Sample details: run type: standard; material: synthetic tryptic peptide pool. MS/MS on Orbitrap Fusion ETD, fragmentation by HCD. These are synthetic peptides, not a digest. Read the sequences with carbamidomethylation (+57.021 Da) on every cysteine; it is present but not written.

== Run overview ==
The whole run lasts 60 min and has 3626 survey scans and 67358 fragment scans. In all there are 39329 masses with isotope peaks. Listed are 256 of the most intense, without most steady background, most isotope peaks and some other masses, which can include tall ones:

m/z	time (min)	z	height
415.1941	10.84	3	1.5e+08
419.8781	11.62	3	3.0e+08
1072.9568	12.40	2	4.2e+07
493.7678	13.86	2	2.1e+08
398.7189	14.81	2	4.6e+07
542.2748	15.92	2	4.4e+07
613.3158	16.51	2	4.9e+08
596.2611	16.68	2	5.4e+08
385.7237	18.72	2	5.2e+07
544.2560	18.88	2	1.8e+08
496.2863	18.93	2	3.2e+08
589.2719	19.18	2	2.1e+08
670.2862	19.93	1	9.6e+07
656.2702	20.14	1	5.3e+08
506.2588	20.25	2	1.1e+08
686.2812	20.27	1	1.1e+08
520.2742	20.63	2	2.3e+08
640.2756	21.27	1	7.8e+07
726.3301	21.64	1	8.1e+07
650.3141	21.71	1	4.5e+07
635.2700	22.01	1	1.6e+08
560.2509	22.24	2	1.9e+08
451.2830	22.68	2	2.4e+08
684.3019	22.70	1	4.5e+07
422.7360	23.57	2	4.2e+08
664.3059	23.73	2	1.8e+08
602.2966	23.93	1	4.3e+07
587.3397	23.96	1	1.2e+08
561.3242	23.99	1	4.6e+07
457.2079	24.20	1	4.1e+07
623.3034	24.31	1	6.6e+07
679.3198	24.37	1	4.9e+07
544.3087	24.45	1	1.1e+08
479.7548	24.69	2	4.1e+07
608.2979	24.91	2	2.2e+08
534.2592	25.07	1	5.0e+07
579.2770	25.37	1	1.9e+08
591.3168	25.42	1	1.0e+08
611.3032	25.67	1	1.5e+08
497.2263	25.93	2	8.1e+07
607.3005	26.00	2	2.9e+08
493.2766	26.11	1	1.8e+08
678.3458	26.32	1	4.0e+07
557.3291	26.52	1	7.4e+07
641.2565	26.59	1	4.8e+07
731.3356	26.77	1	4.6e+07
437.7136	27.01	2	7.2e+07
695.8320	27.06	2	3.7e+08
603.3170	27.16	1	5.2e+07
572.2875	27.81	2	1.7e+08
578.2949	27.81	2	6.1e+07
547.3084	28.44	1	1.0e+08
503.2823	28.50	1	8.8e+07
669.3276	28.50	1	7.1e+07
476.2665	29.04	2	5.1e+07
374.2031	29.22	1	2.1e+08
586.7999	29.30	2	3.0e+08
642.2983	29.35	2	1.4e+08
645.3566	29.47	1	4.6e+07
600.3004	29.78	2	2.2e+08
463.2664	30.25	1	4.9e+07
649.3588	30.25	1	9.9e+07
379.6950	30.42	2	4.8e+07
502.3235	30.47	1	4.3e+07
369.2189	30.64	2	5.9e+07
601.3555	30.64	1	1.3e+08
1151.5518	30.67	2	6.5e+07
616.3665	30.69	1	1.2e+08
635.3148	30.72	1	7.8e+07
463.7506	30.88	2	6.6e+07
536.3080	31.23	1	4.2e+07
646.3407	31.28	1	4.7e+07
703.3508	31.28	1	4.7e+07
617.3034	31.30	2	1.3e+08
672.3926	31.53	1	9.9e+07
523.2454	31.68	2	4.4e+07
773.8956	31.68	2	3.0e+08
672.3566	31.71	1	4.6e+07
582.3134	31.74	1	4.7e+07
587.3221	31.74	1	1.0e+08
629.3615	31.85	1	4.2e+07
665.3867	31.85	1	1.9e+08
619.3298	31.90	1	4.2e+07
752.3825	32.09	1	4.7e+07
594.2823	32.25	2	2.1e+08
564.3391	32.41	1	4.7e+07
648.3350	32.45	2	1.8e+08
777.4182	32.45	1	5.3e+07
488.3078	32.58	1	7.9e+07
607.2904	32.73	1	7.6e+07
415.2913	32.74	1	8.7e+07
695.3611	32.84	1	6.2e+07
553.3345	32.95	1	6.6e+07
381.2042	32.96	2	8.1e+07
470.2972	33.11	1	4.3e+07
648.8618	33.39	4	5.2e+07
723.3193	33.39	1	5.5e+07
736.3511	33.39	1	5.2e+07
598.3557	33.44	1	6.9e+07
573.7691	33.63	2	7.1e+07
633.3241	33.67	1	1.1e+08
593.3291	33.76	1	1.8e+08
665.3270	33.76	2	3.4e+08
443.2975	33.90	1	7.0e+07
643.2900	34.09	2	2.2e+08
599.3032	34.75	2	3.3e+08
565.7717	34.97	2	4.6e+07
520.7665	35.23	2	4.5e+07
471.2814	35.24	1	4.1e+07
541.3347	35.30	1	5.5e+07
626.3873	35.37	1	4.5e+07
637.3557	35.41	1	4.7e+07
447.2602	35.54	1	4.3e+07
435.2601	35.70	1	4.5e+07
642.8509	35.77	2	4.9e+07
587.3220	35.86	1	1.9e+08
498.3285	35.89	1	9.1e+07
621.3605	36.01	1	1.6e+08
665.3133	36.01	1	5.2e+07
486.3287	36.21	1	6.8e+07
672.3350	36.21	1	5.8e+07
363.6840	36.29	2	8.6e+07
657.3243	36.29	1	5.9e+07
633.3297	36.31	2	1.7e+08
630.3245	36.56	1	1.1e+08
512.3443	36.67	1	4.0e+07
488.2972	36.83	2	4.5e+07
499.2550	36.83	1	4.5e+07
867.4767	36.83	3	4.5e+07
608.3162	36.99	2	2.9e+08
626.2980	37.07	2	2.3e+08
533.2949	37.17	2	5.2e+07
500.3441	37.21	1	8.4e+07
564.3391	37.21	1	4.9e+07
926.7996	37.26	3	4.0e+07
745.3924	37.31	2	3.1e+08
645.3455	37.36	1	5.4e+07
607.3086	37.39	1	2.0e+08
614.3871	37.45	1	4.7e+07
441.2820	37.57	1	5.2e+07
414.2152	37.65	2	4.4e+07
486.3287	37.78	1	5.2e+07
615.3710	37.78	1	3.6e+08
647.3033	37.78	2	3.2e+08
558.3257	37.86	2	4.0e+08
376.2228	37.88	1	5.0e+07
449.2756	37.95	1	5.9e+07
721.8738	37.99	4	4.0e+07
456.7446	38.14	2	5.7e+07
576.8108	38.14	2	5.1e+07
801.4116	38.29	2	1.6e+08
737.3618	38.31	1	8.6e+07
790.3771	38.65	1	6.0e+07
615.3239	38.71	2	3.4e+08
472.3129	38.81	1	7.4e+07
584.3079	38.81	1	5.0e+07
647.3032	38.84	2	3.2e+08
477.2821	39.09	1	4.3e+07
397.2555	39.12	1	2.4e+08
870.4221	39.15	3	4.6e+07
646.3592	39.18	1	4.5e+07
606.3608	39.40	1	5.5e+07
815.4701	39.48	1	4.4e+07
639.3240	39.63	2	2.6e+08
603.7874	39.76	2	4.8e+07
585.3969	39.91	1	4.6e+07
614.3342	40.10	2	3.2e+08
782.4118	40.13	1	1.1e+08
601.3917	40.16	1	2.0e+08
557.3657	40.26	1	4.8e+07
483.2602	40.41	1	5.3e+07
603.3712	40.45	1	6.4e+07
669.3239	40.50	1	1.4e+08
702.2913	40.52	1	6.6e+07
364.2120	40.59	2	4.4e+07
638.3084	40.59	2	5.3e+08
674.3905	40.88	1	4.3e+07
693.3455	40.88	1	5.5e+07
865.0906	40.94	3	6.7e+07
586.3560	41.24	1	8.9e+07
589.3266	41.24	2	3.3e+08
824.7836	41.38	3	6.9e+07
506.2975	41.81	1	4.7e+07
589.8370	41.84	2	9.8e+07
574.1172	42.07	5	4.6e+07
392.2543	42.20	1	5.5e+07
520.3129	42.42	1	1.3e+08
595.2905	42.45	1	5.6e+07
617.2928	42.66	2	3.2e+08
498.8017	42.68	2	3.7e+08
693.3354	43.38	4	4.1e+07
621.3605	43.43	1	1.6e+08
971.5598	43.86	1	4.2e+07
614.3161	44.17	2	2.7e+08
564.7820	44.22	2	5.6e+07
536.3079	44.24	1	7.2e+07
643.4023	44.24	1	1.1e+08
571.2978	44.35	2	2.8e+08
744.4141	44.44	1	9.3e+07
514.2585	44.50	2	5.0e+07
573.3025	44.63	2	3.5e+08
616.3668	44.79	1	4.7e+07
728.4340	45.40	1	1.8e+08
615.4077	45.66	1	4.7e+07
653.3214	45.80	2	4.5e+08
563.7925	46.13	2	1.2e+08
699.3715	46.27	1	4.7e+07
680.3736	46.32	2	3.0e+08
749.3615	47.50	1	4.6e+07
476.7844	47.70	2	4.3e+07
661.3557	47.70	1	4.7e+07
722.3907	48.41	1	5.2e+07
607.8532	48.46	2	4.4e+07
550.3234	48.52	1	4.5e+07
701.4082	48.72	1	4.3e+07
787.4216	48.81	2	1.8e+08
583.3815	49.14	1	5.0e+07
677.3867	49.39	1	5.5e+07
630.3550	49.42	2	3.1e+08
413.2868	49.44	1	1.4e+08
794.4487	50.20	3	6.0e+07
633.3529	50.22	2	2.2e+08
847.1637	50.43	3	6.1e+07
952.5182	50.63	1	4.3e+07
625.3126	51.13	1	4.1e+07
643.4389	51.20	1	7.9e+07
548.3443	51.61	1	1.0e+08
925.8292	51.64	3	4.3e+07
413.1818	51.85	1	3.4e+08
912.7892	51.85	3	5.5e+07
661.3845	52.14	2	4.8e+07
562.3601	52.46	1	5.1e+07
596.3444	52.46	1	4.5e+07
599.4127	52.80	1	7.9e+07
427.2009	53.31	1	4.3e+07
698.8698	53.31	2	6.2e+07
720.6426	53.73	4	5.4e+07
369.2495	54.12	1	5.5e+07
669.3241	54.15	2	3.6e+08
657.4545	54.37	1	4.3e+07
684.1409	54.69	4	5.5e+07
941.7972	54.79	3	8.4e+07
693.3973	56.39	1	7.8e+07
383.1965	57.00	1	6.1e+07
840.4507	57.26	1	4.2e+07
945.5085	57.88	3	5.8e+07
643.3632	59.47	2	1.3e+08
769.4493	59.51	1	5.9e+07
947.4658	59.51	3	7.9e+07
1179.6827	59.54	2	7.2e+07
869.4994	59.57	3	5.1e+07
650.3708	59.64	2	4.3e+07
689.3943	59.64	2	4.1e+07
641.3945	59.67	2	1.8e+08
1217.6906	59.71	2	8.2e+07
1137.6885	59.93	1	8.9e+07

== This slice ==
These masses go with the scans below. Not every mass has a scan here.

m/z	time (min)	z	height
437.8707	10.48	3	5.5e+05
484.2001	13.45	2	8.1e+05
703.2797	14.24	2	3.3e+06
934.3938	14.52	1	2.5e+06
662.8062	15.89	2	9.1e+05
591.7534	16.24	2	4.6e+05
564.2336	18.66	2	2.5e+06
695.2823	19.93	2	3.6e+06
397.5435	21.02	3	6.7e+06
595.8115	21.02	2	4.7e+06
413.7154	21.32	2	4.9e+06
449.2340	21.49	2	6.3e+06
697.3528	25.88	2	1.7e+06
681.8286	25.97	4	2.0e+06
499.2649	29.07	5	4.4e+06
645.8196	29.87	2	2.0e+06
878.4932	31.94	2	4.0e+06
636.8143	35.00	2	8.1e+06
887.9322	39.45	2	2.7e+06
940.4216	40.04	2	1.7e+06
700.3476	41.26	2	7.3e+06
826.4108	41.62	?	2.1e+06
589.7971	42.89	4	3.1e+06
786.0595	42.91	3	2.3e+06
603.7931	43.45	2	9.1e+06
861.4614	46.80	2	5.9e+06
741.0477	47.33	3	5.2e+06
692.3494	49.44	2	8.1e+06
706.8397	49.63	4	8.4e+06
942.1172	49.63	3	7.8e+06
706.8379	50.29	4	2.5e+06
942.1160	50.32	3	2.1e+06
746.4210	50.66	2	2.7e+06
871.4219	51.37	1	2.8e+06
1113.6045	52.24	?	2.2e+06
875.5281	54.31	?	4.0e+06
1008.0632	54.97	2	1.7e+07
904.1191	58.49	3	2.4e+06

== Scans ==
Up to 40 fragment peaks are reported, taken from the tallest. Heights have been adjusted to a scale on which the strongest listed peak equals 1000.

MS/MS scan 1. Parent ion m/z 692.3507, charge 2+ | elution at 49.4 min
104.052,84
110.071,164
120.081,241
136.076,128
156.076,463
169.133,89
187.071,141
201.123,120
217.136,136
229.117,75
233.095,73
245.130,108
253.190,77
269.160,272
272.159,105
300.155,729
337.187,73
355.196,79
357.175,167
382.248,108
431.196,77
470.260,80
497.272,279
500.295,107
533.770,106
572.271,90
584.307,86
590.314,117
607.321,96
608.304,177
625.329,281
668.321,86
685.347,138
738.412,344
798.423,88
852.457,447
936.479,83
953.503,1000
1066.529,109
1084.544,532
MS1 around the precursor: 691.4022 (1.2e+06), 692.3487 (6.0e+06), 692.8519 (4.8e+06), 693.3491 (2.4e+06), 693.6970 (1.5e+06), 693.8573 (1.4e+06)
Leading candidate: ADIMTNLQDIIH
Reliability: almost certain, 99%
What each peak is:
104.052,imm M
110.071,imm H
156.076,y1
187.071,b2
201.123,int DI-28
217.136,int IM-28
229.117,int DI
233.095,int MT
245.130,int IM
269.160,y2
272.159,a3
300.155,b3
357.175,int LQD
382.248,y3
431.196,b4
470.260,int LQDI
497.272,y4
533.770,y9-18(2+)
590.314,y10-18(2+)
607.321,y5-18
608.304,y5-17
625.329,y5
738.412,y6
852.457,y7
936.479,y8-17
953.503,y8
1066.529,y9-18
1084.544,y9

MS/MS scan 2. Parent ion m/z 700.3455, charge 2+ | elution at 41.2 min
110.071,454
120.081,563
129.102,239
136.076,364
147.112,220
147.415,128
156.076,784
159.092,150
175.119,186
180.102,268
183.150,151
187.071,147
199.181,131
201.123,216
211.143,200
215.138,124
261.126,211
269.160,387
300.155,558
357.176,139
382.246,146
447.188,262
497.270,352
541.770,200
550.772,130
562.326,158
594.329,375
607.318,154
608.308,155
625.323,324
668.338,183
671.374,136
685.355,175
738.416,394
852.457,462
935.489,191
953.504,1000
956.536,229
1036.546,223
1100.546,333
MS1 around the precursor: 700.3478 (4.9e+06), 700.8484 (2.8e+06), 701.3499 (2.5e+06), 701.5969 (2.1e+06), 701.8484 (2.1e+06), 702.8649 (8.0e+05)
Against scan 1, this peptide measures about 15.99 Da heavier. Shared peaks include that scan's y1, y2, y3, y4, y5, y6, y7 and y8. Moved by the same mass: that scan's b4 to 447.188, y9 to 1100.546.
Leading candidate: ADIM[Oxidation]TNLQDIIH
Reliability: almost certain, 99%
What each peak is:
110.071,imm H
156.076,y1
187.071,b2
261.126,int IM[Oxidation]
269.160,y2
300.155,b3
357.176,int LQD
382.246,y3
447.188,b4
497.270,y4
541.770,y9-18(2+)
550.772,y9(2+)
607.318,y10(2+)
608.308,y5-17
625.323,y5
668.338,precursor-64(2+)
738.416,y6
852.457,y7
935.489,y8-18
953.504,y8
1036.546,y9-64
1100.546,y9

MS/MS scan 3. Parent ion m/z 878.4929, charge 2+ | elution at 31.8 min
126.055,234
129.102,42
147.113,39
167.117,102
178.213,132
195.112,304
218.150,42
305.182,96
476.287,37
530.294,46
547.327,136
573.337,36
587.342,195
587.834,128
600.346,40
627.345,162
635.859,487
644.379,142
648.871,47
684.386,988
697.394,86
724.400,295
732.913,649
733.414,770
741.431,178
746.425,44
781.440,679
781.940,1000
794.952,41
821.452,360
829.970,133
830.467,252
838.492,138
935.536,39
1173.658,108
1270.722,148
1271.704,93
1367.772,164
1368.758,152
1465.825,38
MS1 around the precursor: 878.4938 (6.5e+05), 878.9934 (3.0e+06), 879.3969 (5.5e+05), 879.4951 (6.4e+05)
Leading candidate: PPPPPPPLAAPPPPGASAK
Reliability: almost certain, 99%
What each peak is:
129.102,y1-18
147.113,y1
167.117,a2
195.112,b2
218.150,y2
305.182,y3
476.287,int PPPLA
530.294,y6
547.327,int PPPLAA
573.337,int PPPPLA
587.342,y13(2+)
587.834,y13(2+) isotope
627.345,y7
635.859,y14(2+)
684.386,y15(2+)
724.400,y8
732.913,y16(2+)
733.414,y16(2+) isotope
781.440,y17(2+)
781.940,y17(2+) isotope
821.452,y9
829.970,y18(2+)
830.467,y18(2+) isotope
935.536,b10
1173.658,y13
1270.722,y14
1367.772,y15
1368.758,y15 isotope

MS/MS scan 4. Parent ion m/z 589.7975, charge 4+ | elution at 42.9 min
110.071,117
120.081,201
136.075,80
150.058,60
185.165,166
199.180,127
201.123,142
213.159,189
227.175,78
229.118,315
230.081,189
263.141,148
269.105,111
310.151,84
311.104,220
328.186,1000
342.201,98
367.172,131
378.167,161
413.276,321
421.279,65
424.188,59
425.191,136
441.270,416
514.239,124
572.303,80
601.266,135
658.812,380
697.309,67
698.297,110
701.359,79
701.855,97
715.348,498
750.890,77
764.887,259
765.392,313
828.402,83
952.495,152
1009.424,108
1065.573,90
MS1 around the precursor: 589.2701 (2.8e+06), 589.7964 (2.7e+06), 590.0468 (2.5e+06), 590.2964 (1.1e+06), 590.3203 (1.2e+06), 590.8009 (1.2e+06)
Leading candidate: MHEQQFAHPPLLVLNSFGPHG
Reliability: highly likely, 90%
What each peak is:
110.071,imm H
120.081,imm F
269.105,b2
310.151,y3
367.172,y4
421.279,int PPLL
514.239,y5
601.266,y6
658.812,b11(2+)
697.309,y7-18
698.297,y7-17
715.348,b12(2+)
764.887,b13(2+)
765.392,b13(2+) isotope
828.402,y8
1009.424,b8

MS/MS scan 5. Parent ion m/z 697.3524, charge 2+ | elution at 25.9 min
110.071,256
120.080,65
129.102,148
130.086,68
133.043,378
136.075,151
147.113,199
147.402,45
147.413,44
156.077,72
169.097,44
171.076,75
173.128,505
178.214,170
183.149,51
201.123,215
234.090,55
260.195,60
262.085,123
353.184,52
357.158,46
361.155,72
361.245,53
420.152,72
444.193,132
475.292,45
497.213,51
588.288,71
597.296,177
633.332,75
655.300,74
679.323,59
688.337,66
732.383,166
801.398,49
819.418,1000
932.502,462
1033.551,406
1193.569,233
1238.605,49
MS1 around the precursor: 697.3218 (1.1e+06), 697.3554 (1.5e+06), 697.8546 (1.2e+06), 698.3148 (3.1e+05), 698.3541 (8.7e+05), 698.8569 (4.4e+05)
Leading candidate: SLCTISNQETIK
Reliability: almost certain, 99%
What each peak is:
129.102,y1-18
130.086,y1-17
133.043,imm C(cam)
147.113,y1
173.128,a2
201.123,b2
234.090,int CT-28
260.195,y2
262.085,int CT
361.155,b3
361.245,y3
444.193,b4-18
588.288,y10-18(2+)
597.296,y10(2+)
688.337,precursor-18(2+)
732.383,y6
801.398,y7-18
819.418,y7
932.502,y8
1033.551,y9
1193.569,y10

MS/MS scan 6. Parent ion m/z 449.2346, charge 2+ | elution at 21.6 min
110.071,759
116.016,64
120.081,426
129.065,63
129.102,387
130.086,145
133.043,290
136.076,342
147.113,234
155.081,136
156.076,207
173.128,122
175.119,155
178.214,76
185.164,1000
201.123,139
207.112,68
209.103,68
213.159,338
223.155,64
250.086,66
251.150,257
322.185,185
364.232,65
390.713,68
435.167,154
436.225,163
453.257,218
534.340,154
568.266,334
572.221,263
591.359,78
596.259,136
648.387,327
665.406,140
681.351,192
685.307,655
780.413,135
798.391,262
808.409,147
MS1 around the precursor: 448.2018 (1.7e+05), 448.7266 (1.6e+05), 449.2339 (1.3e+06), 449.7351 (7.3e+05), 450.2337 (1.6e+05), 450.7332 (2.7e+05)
Leading candidate: VLIHAGGCA
Reliability: almost certain, 99%
What each peak is:
110.071,imm H
129.065,int AG
133.043,imm C(cam)
185.164,a2
209.103,int HA
213.159,b2
223.155,int IH-28
250.086,y2
251.150,int IH
322.185,int IHA
364.232,int LIH
435.167,y5
534.340,b5
572.221,y6
591.359,b6
648.387,b7
685.307,y7
780.413,a8
798.391,y8
808.409,b8

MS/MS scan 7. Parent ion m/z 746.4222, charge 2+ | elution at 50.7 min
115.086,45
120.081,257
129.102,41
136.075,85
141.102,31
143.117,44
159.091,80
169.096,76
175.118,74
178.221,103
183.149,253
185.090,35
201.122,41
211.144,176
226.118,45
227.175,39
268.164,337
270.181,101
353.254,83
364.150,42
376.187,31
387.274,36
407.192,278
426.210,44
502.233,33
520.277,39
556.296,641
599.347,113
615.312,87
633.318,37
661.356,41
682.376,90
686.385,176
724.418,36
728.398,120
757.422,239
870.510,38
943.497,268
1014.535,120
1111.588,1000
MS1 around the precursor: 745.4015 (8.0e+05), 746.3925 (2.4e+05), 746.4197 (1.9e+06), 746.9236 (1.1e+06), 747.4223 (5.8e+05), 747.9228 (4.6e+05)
Leading candidate: GLPLPAWASPDVLR
Reliability: almost certain, 99%
What each peak is:
141.102,int PA-28
143.117,a2
159.091,imm W
169.096,int PA
175.118,y1
183.149,int LP-28
185.090,int SP
211.144,int LP
268.164,b3
387.274,y3
426.210,int PAWA
556.296,y10(2+)
599.347,y5
661.356,y12(2+)
686.385,y6
757.422,y7
943.497,y8
1014.535,y9
1111.588,y10

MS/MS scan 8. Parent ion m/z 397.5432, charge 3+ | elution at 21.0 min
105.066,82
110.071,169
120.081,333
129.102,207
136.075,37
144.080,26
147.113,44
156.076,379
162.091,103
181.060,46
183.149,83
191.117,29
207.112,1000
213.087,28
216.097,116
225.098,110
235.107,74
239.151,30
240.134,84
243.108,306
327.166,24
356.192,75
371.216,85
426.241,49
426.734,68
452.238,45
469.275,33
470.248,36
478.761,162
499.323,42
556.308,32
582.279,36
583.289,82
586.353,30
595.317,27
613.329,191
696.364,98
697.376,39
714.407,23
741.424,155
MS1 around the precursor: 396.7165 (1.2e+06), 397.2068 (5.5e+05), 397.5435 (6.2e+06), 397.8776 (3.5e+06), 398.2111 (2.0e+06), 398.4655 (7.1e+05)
Leading candidate: SFSQKGSLISH
Reliability: almost certain, 99%
What each peak is:
110.071,imm H
120.081,imm F
156.076,y1
207.112,a2
216.097,int SQ
225.098,y2-18
235.107,b2
243.108,y2
356.192,y3
371.216,y7(2+)
426.241,y8-18(2+)
426.734,y8-17(2+)
469.275,y4
470.248,y9-17(2+)
478.761,y9(2+)
556.308,y5
595.317,y6-18
613.329,y6
741.424,y7

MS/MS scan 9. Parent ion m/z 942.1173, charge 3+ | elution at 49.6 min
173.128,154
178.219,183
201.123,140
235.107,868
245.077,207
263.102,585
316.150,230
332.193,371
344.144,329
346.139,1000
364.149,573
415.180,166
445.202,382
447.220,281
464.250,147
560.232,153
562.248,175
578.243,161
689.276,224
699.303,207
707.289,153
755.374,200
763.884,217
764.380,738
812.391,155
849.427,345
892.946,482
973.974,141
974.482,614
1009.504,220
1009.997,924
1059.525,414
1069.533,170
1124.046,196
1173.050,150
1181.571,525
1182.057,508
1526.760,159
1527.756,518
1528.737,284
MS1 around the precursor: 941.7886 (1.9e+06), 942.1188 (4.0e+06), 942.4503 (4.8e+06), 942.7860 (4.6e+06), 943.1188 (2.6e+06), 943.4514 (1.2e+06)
Leading candidate: DFTVDEVAYSGLPDFVKELHDN[Deamidated]GQK
Reliability: almost certain, 98%
What each peak is:
173.128,int TV-28
201.123,int TV
235.107,a2
245.077,int DE
263.102,b2
316.150,int TVD
332.193,y3
344.144,int VDE
346.139,b3-18
364.149,b3
415.180,int DEVA
445.202,b4-18
447.220,y4
560.232,b5-18
562.248,y5
578.243,b5
689.276,b6-18
699.303,y6
707.289,b6
755.374,y13-18(2+)
764.380,y13(2+)
812.391,y7
849.427,y15(2+)
892.946,y16(2+)
974.482,y17(2+)
1009.997,y18(2+)
1059.525,y19(2+)
1069.533,y9
1124.046,y20(2+)
1173.050,y21-17(2+)
1181.571,y21(2+)
1182.057,y21(2+) isotope
1527.756,y13
1528.737,y13 isotope

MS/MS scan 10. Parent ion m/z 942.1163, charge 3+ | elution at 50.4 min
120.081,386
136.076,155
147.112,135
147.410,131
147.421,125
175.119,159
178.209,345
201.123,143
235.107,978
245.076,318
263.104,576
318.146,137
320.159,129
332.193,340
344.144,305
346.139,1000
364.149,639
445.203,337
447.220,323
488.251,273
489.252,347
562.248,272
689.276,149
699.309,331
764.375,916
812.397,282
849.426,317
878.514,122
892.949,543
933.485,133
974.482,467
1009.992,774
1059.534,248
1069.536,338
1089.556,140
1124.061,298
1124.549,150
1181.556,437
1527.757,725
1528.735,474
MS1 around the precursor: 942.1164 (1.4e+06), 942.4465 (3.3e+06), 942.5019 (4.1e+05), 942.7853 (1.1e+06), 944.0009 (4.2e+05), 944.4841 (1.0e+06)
Same precursor as scan 9. The peaks in common include that scan's y13(2+), y15(2+), y16(2+), y17(2+), y18(2+), y19(2+), y20(2+) and y21(2+).
Leading candidate: DFTVDEVAYSGLPDFVKELHDN[Deamidated]GQK
Reliability: almost certain, 98%
What each peak is:
120.081,imm F
136.076,imm Y
147.112,y1
201.123,int TV
235.107,a2
245.076,int DE
263.104,b2
332.193,y3
344.144,int VDE
346.139,b3-18
364.149,b3
445.203,b4-18
447.220,y4
562.248,y5
689.276,b6-18
699.309,y6
764.375,y13(2+)
812.397,y7
849.426,y15(2+)
892.949,y16(2+)
974.482,y17(2+)
1009.992,y18(2+)
1059.534,y19(2+)
1069.536,y9
1124.061,y20(2+)
1124.549,y20(2+) isotope
1181.556,y21(2+)
1527.757,y13

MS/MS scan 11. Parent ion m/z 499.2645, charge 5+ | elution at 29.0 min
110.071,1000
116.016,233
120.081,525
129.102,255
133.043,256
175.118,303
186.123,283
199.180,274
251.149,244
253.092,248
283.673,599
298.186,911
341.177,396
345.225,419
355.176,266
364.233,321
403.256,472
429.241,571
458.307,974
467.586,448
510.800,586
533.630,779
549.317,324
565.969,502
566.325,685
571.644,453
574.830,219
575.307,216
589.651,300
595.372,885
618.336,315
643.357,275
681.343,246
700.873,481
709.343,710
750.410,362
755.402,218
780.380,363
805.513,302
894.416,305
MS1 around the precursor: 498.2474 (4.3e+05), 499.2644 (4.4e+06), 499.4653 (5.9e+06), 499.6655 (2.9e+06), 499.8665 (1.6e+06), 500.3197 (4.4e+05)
Leading candidate: LIHAGGCANVVDHQGASPLHLAVR
Reliability: almost certain, 99%
What each peak is:
110.071,imm H
133.043,imm C(cam)
175.118,y1
199.180,a2
251.149,int IH
253.092,int DH
298.186,y5(2+)
345.225,y3
355.176,b7(2+)
364.233,b3
403.256,y7(2+)
429.241,y12(3+)
458.307,y4
467.586,y13(3+)
510.800,y10(2+)
533.630,y15(3+)
549.317,b6
566.325,y11-17(2+)
571.644,y16(3+)
574.830,y11(2+)
595.372,y5
643.357,y12(2+)
681.343,a7
700.873,y13(2+)
709.343,b7
750.410,y14(2+)
780.380,b8
805.513,y7
894.416,b9

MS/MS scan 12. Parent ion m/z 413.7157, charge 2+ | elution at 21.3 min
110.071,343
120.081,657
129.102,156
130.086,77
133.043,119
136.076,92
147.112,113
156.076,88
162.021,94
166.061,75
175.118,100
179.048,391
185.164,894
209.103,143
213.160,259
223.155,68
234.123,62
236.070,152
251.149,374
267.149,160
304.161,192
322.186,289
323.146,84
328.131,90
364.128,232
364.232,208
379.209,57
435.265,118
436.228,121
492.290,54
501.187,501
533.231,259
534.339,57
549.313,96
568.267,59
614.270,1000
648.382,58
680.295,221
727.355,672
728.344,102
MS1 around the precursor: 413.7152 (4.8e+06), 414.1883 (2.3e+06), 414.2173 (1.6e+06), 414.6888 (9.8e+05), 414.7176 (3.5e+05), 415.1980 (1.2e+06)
Against scan 6, the neutral mass is about 71.04 Da lighter. Shared peaks include that scan's b2, b5 and b7. Shifted by that mass: scan 6's y2 to 179.048 (y1 here), y5 to 364.128 (y4 here), y6 to 501.187 (y5 here), y7 to 614.270 (y6 here), y8 to 727.355 (y7 here).
Leading candidate: VLIHAGGC
Reliability: almost certain, 99%
What each peak is:
110.071,imm H
133.043,imm C(cam)
179.048,y1
185.164,a2
209.103,int HA
213.160,b2
223.155,int IH-28
236.070,y2
251.149,int IH
322.186,int IHA
323.146,int HAGG
364.128,y4
364.232,int LIH
379.209,int IHAG
435.265,int LIHA
501.187,y5
534.339,b5
614.270,y6
648.382,b7
727.355,y7

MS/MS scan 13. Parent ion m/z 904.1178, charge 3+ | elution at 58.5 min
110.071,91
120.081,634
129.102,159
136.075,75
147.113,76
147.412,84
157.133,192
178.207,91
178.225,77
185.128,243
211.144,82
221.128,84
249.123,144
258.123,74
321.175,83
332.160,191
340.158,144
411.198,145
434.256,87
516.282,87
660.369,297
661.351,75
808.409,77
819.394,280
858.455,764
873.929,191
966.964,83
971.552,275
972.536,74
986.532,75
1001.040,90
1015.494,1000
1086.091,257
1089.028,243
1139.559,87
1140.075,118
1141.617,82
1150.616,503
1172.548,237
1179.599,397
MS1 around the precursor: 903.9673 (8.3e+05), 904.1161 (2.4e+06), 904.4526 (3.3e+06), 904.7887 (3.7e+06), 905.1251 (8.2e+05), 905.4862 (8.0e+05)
Leading candidate: LAFTTFPWMFSCHLLPTPELSSK
Reliability: almost certain, 99%
What each peak is:
110.071,imm H
120.081,imm F
129.102,y1-18
147.113,y1
157.133,a2
185.128,b2
211.144,int LP
221.128,int FT-28
249.123,int FT
321.175,y3
434.256,y4
516.282,b5-18
808.409,y14(2+)
858.455,y8
873.929,y15(2+)
966.964,y16(2+)
1015.494,y17(2+)
1089.028,y18(2+)
1139.559,y19(2+)
1140.075,y19(2+) isotope

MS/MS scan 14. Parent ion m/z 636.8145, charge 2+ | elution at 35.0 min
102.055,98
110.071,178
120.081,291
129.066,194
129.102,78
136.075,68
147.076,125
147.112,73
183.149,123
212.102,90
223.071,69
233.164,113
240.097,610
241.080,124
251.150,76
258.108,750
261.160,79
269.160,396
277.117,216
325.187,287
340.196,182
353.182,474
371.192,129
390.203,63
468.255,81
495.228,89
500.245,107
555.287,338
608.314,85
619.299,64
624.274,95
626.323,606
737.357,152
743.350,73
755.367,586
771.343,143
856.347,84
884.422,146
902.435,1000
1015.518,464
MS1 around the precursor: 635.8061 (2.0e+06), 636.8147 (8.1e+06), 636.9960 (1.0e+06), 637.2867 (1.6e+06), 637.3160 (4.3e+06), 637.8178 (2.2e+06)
Leading candidate: EQIFEASQAHL
Reliability: almost certain, 99%
What each peak is:
102.055,a1
110.071,imm H
120.081,imm F
233.164,int IF-28
240.097,b2-18
241.080,b2-17
251.150,y2-18
258.108,b2
261.160,int IF
269.160,y2
277.117,int FE
340.196,y3
353.182,b3-18
371.192,b3
390.203,int IFE
468.255,y4
500.245,b4-18
555.287,y5
608.314,y6-18
626.323,y6
737.357,y7-18
755.367,y7
884.422,y8-18
902.435,y8
1015.518,y9

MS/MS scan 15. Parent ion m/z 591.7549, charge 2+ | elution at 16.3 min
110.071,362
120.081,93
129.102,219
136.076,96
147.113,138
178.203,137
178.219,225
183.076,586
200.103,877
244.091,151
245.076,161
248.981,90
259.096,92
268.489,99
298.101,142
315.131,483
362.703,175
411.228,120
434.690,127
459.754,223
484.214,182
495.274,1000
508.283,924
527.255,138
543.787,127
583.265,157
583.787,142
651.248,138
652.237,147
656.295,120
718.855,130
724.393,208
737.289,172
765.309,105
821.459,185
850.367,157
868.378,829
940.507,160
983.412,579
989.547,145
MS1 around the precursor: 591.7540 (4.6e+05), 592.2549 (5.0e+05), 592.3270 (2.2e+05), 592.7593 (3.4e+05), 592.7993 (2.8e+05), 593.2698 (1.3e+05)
Leading candidate: AQDPDEGHNSI
Reliability: highly likely, 90%
What each peak is:
110.071,imm H
183.076,b2-17
200.103,b2
244.091,int QD
245.076,int DE
298.101,b3-17
315.131,b3
434.690,y8(2+)
527.255,y5
656.295,y6
850.367,y8-18
868.378,y8
983.412,y9

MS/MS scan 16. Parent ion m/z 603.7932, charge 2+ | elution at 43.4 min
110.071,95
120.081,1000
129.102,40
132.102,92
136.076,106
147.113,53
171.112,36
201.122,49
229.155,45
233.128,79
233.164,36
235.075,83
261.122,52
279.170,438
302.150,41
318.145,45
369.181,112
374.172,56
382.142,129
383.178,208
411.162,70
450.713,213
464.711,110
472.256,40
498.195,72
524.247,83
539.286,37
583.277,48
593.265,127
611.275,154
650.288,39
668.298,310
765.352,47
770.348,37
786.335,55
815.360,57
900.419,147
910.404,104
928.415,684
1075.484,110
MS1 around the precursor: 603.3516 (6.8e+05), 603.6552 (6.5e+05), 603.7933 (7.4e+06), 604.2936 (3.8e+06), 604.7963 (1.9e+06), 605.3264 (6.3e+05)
Leading candidate: GSHESLGPYFL
Reliability: almost certain, 99%
What each peak is:
110.071,imm H
120.081,imm F
132.102,y1
136.076,imm Y
171.112,int LG
201.122,int SL
233.128,int PY-28
261.122,int PY
279.170,y2
318.145,int GPY
374.172,b8-18(2+)
383.178,b8(2+)
411.162,b4
464.711,b9(2+)
498.195,b5
539.286,y4
583.277,a6
593.265,b6-18
611.275,b6
650.288,b7-18
668.298,b7
765.352,b8
900.419,a9
910.404,b9-18
928.415,b9
1075.484,b10

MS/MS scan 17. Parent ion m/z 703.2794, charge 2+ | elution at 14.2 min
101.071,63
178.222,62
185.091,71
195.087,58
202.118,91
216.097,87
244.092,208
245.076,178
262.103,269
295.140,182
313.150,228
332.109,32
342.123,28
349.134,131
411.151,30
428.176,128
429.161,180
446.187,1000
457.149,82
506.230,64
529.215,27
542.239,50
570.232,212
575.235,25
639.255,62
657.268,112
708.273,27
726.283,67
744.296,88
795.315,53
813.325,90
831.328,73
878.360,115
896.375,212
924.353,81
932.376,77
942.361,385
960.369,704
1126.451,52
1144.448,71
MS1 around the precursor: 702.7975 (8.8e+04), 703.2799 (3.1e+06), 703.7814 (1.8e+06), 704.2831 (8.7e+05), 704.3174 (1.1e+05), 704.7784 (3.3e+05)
Leading candidate: GHM[Oxidation]DLSSSEPSQD
Reliability: almost certain, 99%
What each peak is:
101.071,imm Q
185.091,int PS
195.087,b2
216.097,int SQ
244.092,y2-18
245.076,y2-17
262.103,y2
295.140,int PSQ-18
313.150,int PSQ
332.109,y3-17
342.123,b3
349.134,y3
428.176,y4-18
429.161,y4-17
446.187,y4
457.149,b4
506.230,b5-64
529.215,b10(2+)
542.239,a5
570.232,b5
575.235,y5
639.255,b6-18
657.268,b6
726.283,b7-18
744.296,b7
813.325,b8-18
831.328,b8
896.375,b9-64
932.376,y9-17
942.361,b9-18
960.369,b9
1126.451,b11-18
1144.448,b11

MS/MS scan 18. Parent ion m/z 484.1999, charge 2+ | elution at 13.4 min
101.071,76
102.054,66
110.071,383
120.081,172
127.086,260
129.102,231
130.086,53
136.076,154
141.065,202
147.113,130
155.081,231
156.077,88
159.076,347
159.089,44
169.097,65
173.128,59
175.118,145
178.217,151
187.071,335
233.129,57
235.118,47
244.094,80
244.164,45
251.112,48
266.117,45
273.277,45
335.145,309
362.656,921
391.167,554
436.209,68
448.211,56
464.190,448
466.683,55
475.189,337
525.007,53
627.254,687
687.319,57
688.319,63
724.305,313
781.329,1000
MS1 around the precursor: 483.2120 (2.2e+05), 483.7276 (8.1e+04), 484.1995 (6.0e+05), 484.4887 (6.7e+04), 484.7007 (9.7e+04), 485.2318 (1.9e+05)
Leading candidate: GEGPYECR
Reliability: almost certain, 99%
What each peak is:
102.054,imm E
127.086,int GP-28
136.076,imm Y
155.081,int GP
159.076,a2
175.118,y1
187.071,b2
244.094,b3
335.145,y2
362.656,y5(2+)
391.167,y6(2+)
464.190,y3
475.189,precursor-18(2+)
627.254,y4
724.305,y5
781.329,y6

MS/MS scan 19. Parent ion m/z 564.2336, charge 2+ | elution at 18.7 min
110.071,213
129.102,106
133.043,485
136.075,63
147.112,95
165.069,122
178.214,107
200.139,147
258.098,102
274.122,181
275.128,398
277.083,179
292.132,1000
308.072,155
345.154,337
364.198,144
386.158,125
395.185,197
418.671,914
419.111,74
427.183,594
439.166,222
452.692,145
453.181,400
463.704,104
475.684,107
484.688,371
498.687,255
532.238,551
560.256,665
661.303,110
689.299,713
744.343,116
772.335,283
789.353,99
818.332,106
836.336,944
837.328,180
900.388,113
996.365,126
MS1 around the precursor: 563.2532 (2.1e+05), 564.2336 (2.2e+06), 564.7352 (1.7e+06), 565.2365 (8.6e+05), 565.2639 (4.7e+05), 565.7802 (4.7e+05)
Leading candidate: HHEGVEM[Oxidation]CL
Reliability: almost certain, 99%
What each peak is:
110.071,imm H
133.043,imm C(cam)
274.122,y2-18
275.128,b2
277.083,int EM[Oxidation]
292.132,y2
308.072,int M[Oxidation]C
345.154,b6(2+)
386.158,b3-18
418.671,b7(2+)
439.166,y3
498.687,b8(2+)
532.238,precursor-64(2+)
560.256,b5
661.303,a6
689.299,b6
772.335,b7-64
789.353,y7-64
818.332,b7-18
836.336,b7
837.328,b7 isotope
996.365,b8

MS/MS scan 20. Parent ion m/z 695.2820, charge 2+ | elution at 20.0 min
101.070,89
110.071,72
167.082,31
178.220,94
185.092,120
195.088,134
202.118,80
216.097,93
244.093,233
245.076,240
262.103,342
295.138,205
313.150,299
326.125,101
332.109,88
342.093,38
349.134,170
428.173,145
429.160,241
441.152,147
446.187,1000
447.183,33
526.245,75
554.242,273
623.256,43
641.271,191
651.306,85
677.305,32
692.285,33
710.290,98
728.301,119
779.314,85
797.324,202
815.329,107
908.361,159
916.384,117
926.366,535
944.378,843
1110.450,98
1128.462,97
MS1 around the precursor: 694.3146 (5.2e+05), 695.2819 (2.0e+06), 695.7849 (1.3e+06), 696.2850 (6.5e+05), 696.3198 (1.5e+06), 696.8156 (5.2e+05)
Compared with scan 17, this peptide measures about 15.99 Da lighter. Shared peaks include that scan's b2, y2, y3 and y4. Moved by the same mass: scan 17's b3 to 326.125, b4 to 441.152, b5 to 554.242, b6 to 641.271, b7 to 728.301.
Leading candidate: GHMDLSSSEPSQD
Reliability: almost certain, 99%
What each peak is:
101.070,imm Q
110.071,imm H
167.082,int PS-18
185.092,int PS
195.088,b2
216.097,int SQ
244.093,y2-18
245.076,y2-17
262.103,y2
295.138,int PSQ-18
313.150,int PSQ
326.125,b3
332.109,y3-17
349.134,y3
428.173,y4-18
429.160,y4-17
441.152,b4
446.187,y4
447.183,int MDLS
526.245,a5
554.242,b5
623.256,b6-18
641.271,b6
710.290,b7-18
728.301,b7
797.324,b8-18
815.329,b8
916.384,a9
926.366,b9-18
944.378,b9
1110.450,b11-18
1128.462,b11

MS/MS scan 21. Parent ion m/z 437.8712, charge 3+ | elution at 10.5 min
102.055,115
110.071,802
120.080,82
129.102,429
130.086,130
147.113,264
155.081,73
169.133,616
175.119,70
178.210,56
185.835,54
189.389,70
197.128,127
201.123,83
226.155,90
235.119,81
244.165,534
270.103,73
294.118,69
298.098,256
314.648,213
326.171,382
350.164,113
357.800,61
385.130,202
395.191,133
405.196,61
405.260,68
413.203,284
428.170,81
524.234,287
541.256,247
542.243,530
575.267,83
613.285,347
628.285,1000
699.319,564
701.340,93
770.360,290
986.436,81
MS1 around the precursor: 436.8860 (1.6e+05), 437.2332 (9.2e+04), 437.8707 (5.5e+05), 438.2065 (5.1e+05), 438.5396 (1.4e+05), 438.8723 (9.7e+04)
Leading candidate: GATGLSNLGNTCF
Reliability: about even, 40%
What each peak is:
120.080,imm F
395.191,y11(3+)

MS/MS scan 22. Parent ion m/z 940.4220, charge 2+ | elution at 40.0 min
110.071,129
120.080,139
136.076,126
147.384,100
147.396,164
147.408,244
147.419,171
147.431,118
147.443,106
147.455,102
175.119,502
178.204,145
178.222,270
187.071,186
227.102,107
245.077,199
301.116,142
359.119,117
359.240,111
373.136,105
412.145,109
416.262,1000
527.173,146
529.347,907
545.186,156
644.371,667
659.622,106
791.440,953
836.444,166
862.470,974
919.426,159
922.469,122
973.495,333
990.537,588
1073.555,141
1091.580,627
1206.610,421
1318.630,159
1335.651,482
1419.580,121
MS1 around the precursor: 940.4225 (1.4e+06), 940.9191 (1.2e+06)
Leading candidate: DEGGGEEDTQAFDIGALR
Reliability: almost certain, 99%
What each peak is:
120.080,imm F
175.119,y1
187.071,int EG
245.077,b2
301.116,int EGGG
359.119,b4
359.240,y3
373.136,int GGEE
416.262,y4
527.173,b6-18
529.347,y5
545.186,b6
644.371,y6
791.440,y7
862.470,y8
990.537,y9
1091.580,y10
1206.610,y11
1318.630,y12-17
1335.651,y12

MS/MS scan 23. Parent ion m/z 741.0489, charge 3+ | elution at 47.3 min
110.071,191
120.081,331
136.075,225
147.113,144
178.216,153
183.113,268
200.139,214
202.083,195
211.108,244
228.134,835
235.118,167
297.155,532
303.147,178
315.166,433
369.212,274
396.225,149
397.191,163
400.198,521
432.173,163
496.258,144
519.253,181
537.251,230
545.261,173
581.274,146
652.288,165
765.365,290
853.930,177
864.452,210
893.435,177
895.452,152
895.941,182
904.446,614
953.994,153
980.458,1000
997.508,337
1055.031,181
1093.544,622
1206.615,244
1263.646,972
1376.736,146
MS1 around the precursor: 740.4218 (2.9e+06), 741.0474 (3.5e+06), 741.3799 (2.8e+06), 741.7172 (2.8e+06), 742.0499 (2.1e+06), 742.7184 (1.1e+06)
Leading candidate: INSVTTDNIGLLSQLDHPHF
Reliability: almost certain, 99%
What each peak is:
110.071,imm H
120.081,imm F
200.139,a2
202.083,int NS
211.108,b2-17
228.134,b2
235.118,int HP
297.155,b3-18
303.147,y2
315.166,b3
396.225,b4-18
400.198,y3
432.173,int TTDN
519.253,y4-18
537.251,y4
652.288,y5
765.365,y6
853.930,y15(2+)
893.435,y7
895.452,y16-18(2+)
895.941,y16-17(2+)
904.446,y16(2+)
953.994,y17(2+)
980.458,y8
997.508,y18(2+)
1093.544,y9
1206.615,y10
1263.646,y11
1376.736,y12

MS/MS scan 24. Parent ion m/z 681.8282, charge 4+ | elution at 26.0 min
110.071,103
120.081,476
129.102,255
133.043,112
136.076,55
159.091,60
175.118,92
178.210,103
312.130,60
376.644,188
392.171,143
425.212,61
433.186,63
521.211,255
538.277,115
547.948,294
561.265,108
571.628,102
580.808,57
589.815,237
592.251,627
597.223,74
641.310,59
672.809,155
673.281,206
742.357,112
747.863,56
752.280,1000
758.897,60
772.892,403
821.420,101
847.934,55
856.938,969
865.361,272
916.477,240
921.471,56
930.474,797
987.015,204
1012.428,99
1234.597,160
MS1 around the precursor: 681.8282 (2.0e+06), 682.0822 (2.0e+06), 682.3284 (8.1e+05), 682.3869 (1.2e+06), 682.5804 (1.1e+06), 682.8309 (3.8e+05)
Leading candidate: SSHLSKHLLTHSSEPAFLCAECGR
Reliability: highly likely, 90%
What each peak is:
110.071,imm H
120.081,imm F
133.043,imm C(cam)
175.118,y1
312.130,b3
376.644,y6(2+)
392.171,y3
425.212,b4
433.186,y7(2+)
521.211,y4
547.948,b15(3+)
571.628,b16(3+)
592.251,y5
752.280,y6
772.892,b14(2+)
821.420,b15(2+)
847.934,b16-18(2+)
856.938,b16(2+)
865.361,y7
921.471,b17-18(2+)
930.474,b17(2+)
987.015,b18(2+)
1012.428,y8

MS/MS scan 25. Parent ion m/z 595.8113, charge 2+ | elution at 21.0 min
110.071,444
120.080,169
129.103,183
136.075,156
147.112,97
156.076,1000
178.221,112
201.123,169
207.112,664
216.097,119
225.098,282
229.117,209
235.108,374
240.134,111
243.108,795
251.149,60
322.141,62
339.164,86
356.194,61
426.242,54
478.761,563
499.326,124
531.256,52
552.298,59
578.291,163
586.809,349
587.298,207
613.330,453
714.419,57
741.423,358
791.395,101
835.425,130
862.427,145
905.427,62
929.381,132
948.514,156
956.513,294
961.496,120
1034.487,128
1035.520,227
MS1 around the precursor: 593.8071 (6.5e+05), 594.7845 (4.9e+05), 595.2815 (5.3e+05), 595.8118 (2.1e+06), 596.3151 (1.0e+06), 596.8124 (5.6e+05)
The same neutral mass as scan 8, in a different charge state and at about the same time. Shared peaks include scan 8's b2, y1, y2, y3, y6, y7 and y9(2+).
Leading candidate: SFSQKGSLISH
Reliability: almost certain, 99%
What each peak is:
110.071,imm H
120.080,imm F
156.076,y1
201.123,int SL
207.112,a2
216.097,int SQ
225.098,y2-18
235.108,b2
243.108,y2
322.141,b3
356.194,y3
426.242,y8-18(2+)
478.761,y9(2+)
552.298,y10(2+)
578.291,b5
586.809,precursor-18(2+)
587.298,precursor-17(2+)
613.330,y6
741.423,y7
835.425,b8
948.514,b9
956.513,y9

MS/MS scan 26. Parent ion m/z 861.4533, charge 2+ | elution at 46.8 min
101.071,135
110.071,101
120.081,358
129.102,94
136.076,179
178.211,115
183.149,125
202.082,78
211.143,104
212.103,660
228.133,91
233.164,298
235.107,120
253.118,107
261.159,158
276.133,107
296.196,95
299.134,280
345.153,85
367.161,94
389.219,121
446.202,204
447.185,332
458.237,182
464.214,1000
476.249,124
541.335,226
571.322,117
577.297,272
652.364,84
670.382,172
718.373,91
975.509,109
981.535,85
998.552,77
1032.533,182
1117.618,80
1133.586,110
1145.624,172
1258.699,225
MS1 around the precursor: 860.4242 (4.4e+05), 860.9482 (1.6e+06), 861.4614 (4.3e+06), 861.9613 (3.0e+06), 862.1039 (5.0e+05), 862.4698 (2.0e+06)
Leading candidate: LFQSIEKEGILPNSF
Reliability: highly likely, 90%
What each peak is:
101.071,imm Q
120.081,imm F
183.149,int LP-28
202.082,int NS
211.143,int LP
212.103,int PN
233.164,a2
235.107,y2-18
253.118,y2
261.159,b2
276.133,int FQ
299.134,int PNS
367.161,y3
389.219,b3
446.202,y4-18
447.185,y4-17
458.237,b4-18
464.214,y4
476.249,b4
571.322,b5-18
577.297,y5
718.373,b6
975.509,b8
1032.533,b9
1117.618,a10
1133.586,y10
1145.624,b10
1258.699,b11

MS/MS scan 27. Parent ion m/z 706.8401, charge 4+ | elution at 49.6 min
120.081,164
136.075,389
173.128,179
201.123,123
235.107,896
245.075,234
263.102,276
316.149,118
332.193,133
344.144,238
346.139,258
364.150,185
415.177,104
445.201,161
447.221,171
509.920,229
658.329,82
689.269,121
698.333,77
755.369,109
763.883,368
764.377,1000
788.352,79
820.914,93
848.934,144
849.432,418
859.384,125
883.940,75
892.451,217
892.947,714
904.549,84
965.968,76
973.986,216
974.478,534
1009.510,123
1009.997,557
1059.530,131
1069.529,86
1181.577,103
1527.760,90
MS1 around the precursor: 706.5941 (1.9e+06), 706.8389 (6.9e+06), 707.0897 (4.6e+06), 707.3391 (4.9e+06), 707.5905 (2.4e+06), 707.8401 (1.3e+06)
Same neutral mass as scan 9, in a different charge state and at about the same time. Recurring here: that scan's y13, y13(2+), y15(2+), y16(2+), y17(2+), y18(2+), y19(2+) and y21(2+).
Leading candidate: DFTVDEVAYSGLPDFVKELHDN[Deamidated]GQK
Reliability: highly likely, 95%
What each peak is:
120.081,imm F
136.075,imm Y
173.128,int TV-28
201.123,int TV
235.107,a2
245.075,int DE
263.102,b2
316.149,int TVD
332.193,y3
344.144,int VDE
346.139,b3-18
364.150,b3
415.177,int DEVA
445.201,int TVDE
447.221,y4
509.920,y13(3+)
755.369,y13-18(2+)
764.377,y13(2+)
788.352,b7-18
820.914,y14(2+)
849.432,y15(2+)
859.384,b8-18
883.940,y16-18(2+)
892.947,y16(2+)
965.968,y17-17(2+)
974.478,y17(2+)
1009.997,y18(2+)
1059.530,y19(2+)
1069.529,y9
1181.577,y21(2+)
1527.760,y13

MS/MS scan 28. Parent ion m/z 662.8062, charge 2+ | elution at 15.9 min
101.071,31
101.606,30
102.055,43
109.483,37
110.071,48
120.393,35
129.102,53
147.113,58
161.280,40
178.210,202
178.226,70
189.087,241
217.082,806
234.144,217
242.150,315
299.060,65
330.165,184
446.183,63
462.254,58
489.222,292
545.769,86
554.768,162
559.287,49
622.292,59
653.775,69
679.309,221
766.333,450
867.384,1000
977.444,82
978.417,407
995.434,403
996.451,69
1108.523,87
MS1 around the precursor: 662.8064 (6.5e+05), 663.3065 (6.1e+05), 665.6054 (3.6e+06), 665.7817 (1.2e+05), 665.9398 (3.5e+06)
Leading candidate: SEIQTSGCEVSK
Reliability: almost certain, 99%
What each peak is:
101.071,imm Q
102.055,imm E
129.102,y1-18
147.113,y1
189.087,a2
217.082,b2
234.144,y2
242.150,int IQ
330.165,b3
462.254,y4
489.222,y9-18(2+)
545.769,y10-18(2+)
554.768,y10(2+)
622.292,y5
679.309,y6
766.333,y7
867.384,y8
977.444,y9-18
978.417,y9-17
995.434,y9
996.451,y9 isotope
1108.523,y10

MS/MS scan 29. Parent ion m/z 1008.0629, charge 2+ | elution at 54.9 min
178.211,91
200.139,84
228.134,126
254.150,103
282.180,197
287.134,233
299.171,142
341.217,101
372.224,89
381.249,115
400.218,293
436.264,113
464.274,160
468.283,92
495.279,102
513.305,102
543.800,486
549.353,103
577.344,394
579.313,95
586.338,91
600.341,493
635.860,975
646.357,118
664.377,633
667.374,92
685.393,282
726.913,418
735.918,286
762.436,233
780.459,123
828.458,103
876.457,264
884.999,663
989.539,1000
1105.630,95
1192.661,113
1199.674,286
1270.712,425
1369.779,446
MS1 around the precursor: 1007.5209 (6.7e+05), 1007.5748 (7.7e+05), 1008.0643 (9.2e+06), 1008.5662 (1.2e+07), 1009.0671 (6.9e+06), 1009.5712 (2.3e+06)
Leading candidate: VLNHLSPDLPLAVTANLID
Reliability: almost certain, 99%
What each peak is:
200.139,int LN-28
228.134,int LN
282.180,int PLA
287.134,int TAN
299.171,int ANL
341.217,int NLI
381.249,int PLAV
400.218,int TANL
543.800,b10(2+)
549.353,a5
577.344,b5
600.341,b11(2+)
635.860,b12(2+)
664.377,b6
685.393,b13(2+)
726.913,b14-18(2+)
735.918,b14(2+)
762.436,b15-18(2+)
828.458,b16(2+)
876.457,b8
884.999,b17(2+)
989.539,b9
1199.674,b11
1270.712,b12
1369.779,b13

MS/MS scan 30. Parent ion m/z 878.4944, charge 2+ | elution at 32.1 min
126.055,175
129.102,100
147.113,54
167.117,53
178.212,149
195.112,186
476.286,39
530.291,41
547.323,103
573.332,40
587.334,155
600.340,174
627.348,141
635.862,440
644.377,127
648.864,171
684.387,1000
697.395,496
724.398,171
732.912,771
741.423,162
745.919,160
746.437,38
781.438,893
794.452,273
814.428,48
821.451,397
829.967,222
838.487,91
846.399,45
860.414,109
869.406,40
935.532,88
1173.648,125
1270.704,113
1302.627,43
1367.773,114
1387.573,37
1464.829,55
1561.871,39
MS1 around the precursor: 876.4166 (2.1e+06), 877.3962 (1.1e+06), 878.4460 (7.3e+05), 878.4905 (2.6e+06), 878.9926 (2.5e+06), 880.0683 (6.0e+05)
The same precursor as scan 3 and at about the same time. Shared peaks include that scan's y13(2+), y14, y14(2+), y15, y15(2+), y16(2+), y17(2+) and y18(2+).
Leading candidate: PPPPPPPLAAPPPPGASAK
Reliability: almost certain, 99%
What each peak is:
129.102,y1-18
147.113,y1
167.117,a2
195.112,b2
476.286,int PPPLA
530.291,y6
547.323,int PPPLAA
573.332,int PPPPLA
587.334,y13(2+)
627.348,y7
635.862,y14(2+)
684.387,y15(2+)
724.398,y8
732.912,y16(2+)
781.438,y17(2+)
821.451,y9
829.967,y18(2+)
935.532,b10
1173.648,y13
1270.704,y14
1367.773,y15
1464.829,y16
1561.871,y17

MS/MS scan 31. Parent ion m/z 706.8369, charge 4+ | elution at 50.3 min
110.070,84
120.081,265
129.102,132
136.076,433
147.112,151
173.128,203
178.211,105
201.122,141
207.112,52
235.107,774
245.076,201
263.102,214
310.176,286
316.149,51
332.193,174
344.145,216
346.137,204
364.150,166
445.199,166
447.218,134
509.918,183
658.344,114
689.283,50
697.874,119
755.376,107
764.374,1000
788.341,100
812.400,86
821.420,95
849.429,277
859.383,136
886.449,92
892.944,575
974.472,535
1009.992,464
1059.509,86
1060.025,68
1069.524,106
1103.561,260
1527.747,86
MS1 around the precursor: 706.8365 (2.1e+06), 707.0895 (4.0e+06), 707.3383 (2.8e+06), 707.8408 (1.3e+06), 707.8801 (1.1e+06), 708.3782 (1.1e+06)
The same neutral mass as scan 10, at another charge and at about the same time. Shared peaks include scan 10's y4, y9, y13, y13(2+), y15(2+), y16(2+), y17(2+) and y18(2+).
Leading candidate: DFTVDEVAYSGLPDFVKELHDN[Deamidated]GQK
Reliability: highly likely, 95%
What each peak is:
110.070,imm H
120.081,imm F
129.102,y1-18
136.076,imm Y
147.112,y1
173.128,int TV-28
201.122,int TV
235.107,a2
245.076,int DE
263.102,b2
316.149,int TVD
332.193,y3
344.145,int VDE
346.137,b3-18
364.150,b3
445.199,int TVDE
447.218,y4
509.918,y13(3+)
689.283,b6-18
755.376,y13-18(2+)
764.374,y13(2+)
788.341,b7-18
849.429,y15(2+)
859.383,b8-18
892.944,y16(2+)
974.472,y17(2+)
1009.992,y18(2+)
1069.524,y9
1527.747,y13

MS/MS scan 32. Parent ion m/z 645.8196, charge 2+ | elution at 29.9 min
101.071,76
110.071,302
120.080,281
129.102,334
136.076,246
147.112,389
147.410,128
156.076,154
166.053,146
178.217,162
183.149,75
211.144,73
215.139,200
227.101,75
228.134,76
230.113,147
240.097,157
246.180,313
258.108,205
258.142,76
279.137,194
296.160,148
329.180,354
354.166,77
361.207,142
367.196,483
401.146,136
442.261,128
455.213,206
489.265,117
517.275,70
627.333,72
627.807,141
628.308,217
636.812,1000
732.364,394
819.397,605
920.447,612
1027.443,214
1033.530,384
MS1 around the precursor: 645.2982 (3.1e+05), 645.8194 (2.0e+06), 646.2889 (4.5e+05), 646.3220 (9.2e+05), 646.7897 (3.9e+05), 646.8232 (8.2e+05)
Leading candidate: QELTSGWQDVK
Reliability: almost certain, 99%
What each peak is:
101.071,a1
129.102,y1-18
147.112,y1
215.139,int LT
230.113,a2
240.097,b2-18
246.180,y2
258.108,b2
354.166,b3-17
361.207,y3
455.213,b4-17
489.265,y4
636.812,precursor-18(2+)
732.364,y6
819.397,y7
920.447,y8
1027.443,b9-18
1033.530,y9

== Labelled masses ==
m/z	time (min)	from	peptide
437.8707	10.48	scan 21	GATGLSNLGNTCF (only a guess)
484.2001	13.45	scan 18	GEGPYECR
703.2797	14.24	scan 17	GHM[Oxidation]DLSSSEPSQD
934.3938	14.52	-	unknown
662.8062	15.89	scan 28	SEIQTSGCEVSK
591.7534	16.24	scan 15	AQDPDEGHNSI
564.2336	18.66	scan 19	HHEGVEM[Oxidation]CL
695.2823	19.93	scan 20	GHMDLSSSEPSQD
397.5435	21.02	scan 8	SFSQKGSLISH
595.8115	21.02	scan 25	SFSQKGSLISH
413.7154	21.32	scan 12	VLIHAGGC
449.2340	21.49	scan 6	VLIHAGGCA
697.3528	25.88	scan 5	SLCTISNQETIK
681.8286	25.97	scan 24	SSHLSKHLLTHSSEPAFLCAECGR
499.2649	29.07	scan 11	LIHAGGCANVVDHQGASPLHLAVR
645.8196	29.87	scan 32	QELTSGWQDVK
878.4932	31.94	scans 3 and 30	PPPPPPPLAAPPPPGASAK
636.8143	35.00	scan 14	EQIFEASQAHL
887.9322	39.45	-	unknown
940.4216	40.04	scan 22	DEGGGEEDTQAFDIGALR
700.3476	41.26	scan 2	ADIM[Oxidation]TNLQDIIH
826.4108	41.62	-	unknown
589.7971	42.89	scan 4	MHEQQFAHPPLLVLNSFGPHG
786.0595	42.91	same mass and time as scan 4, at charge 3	MHEQQFAHPPLLVLNSFGPHG
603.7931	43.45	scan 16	GSHESLGPYFL
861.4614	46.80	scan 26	LFQSIEKEGILPNSF
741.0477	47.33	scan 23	INSVTTDNIGLLSQLDHPHF
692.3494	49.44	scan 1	ADIMTNLQDIIH
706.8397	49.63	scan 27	DFTVDEVAYSGLPDFVKELHDN[Deamidated]GQK
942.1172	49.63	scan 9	DFTVDEVAYSGLPDFVKELHDN[Deamidated]GQK
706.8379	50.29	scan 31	DFTVDEVAYSGLPDFVKELHDN[Deamidated]GQK
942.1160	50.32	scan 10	DFTVDEVAYSGLPDFVKELHDN[Deamidated]GQK
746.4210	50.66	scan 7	GLPLPAWASPDVLR
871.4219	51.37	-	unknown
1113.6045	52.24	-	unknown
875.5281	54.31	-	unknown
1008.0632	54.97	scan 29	VLNHLSPDLPLAVTANLID
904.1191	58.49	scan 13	LAFTTFPWMFSCHLLPTPELSSK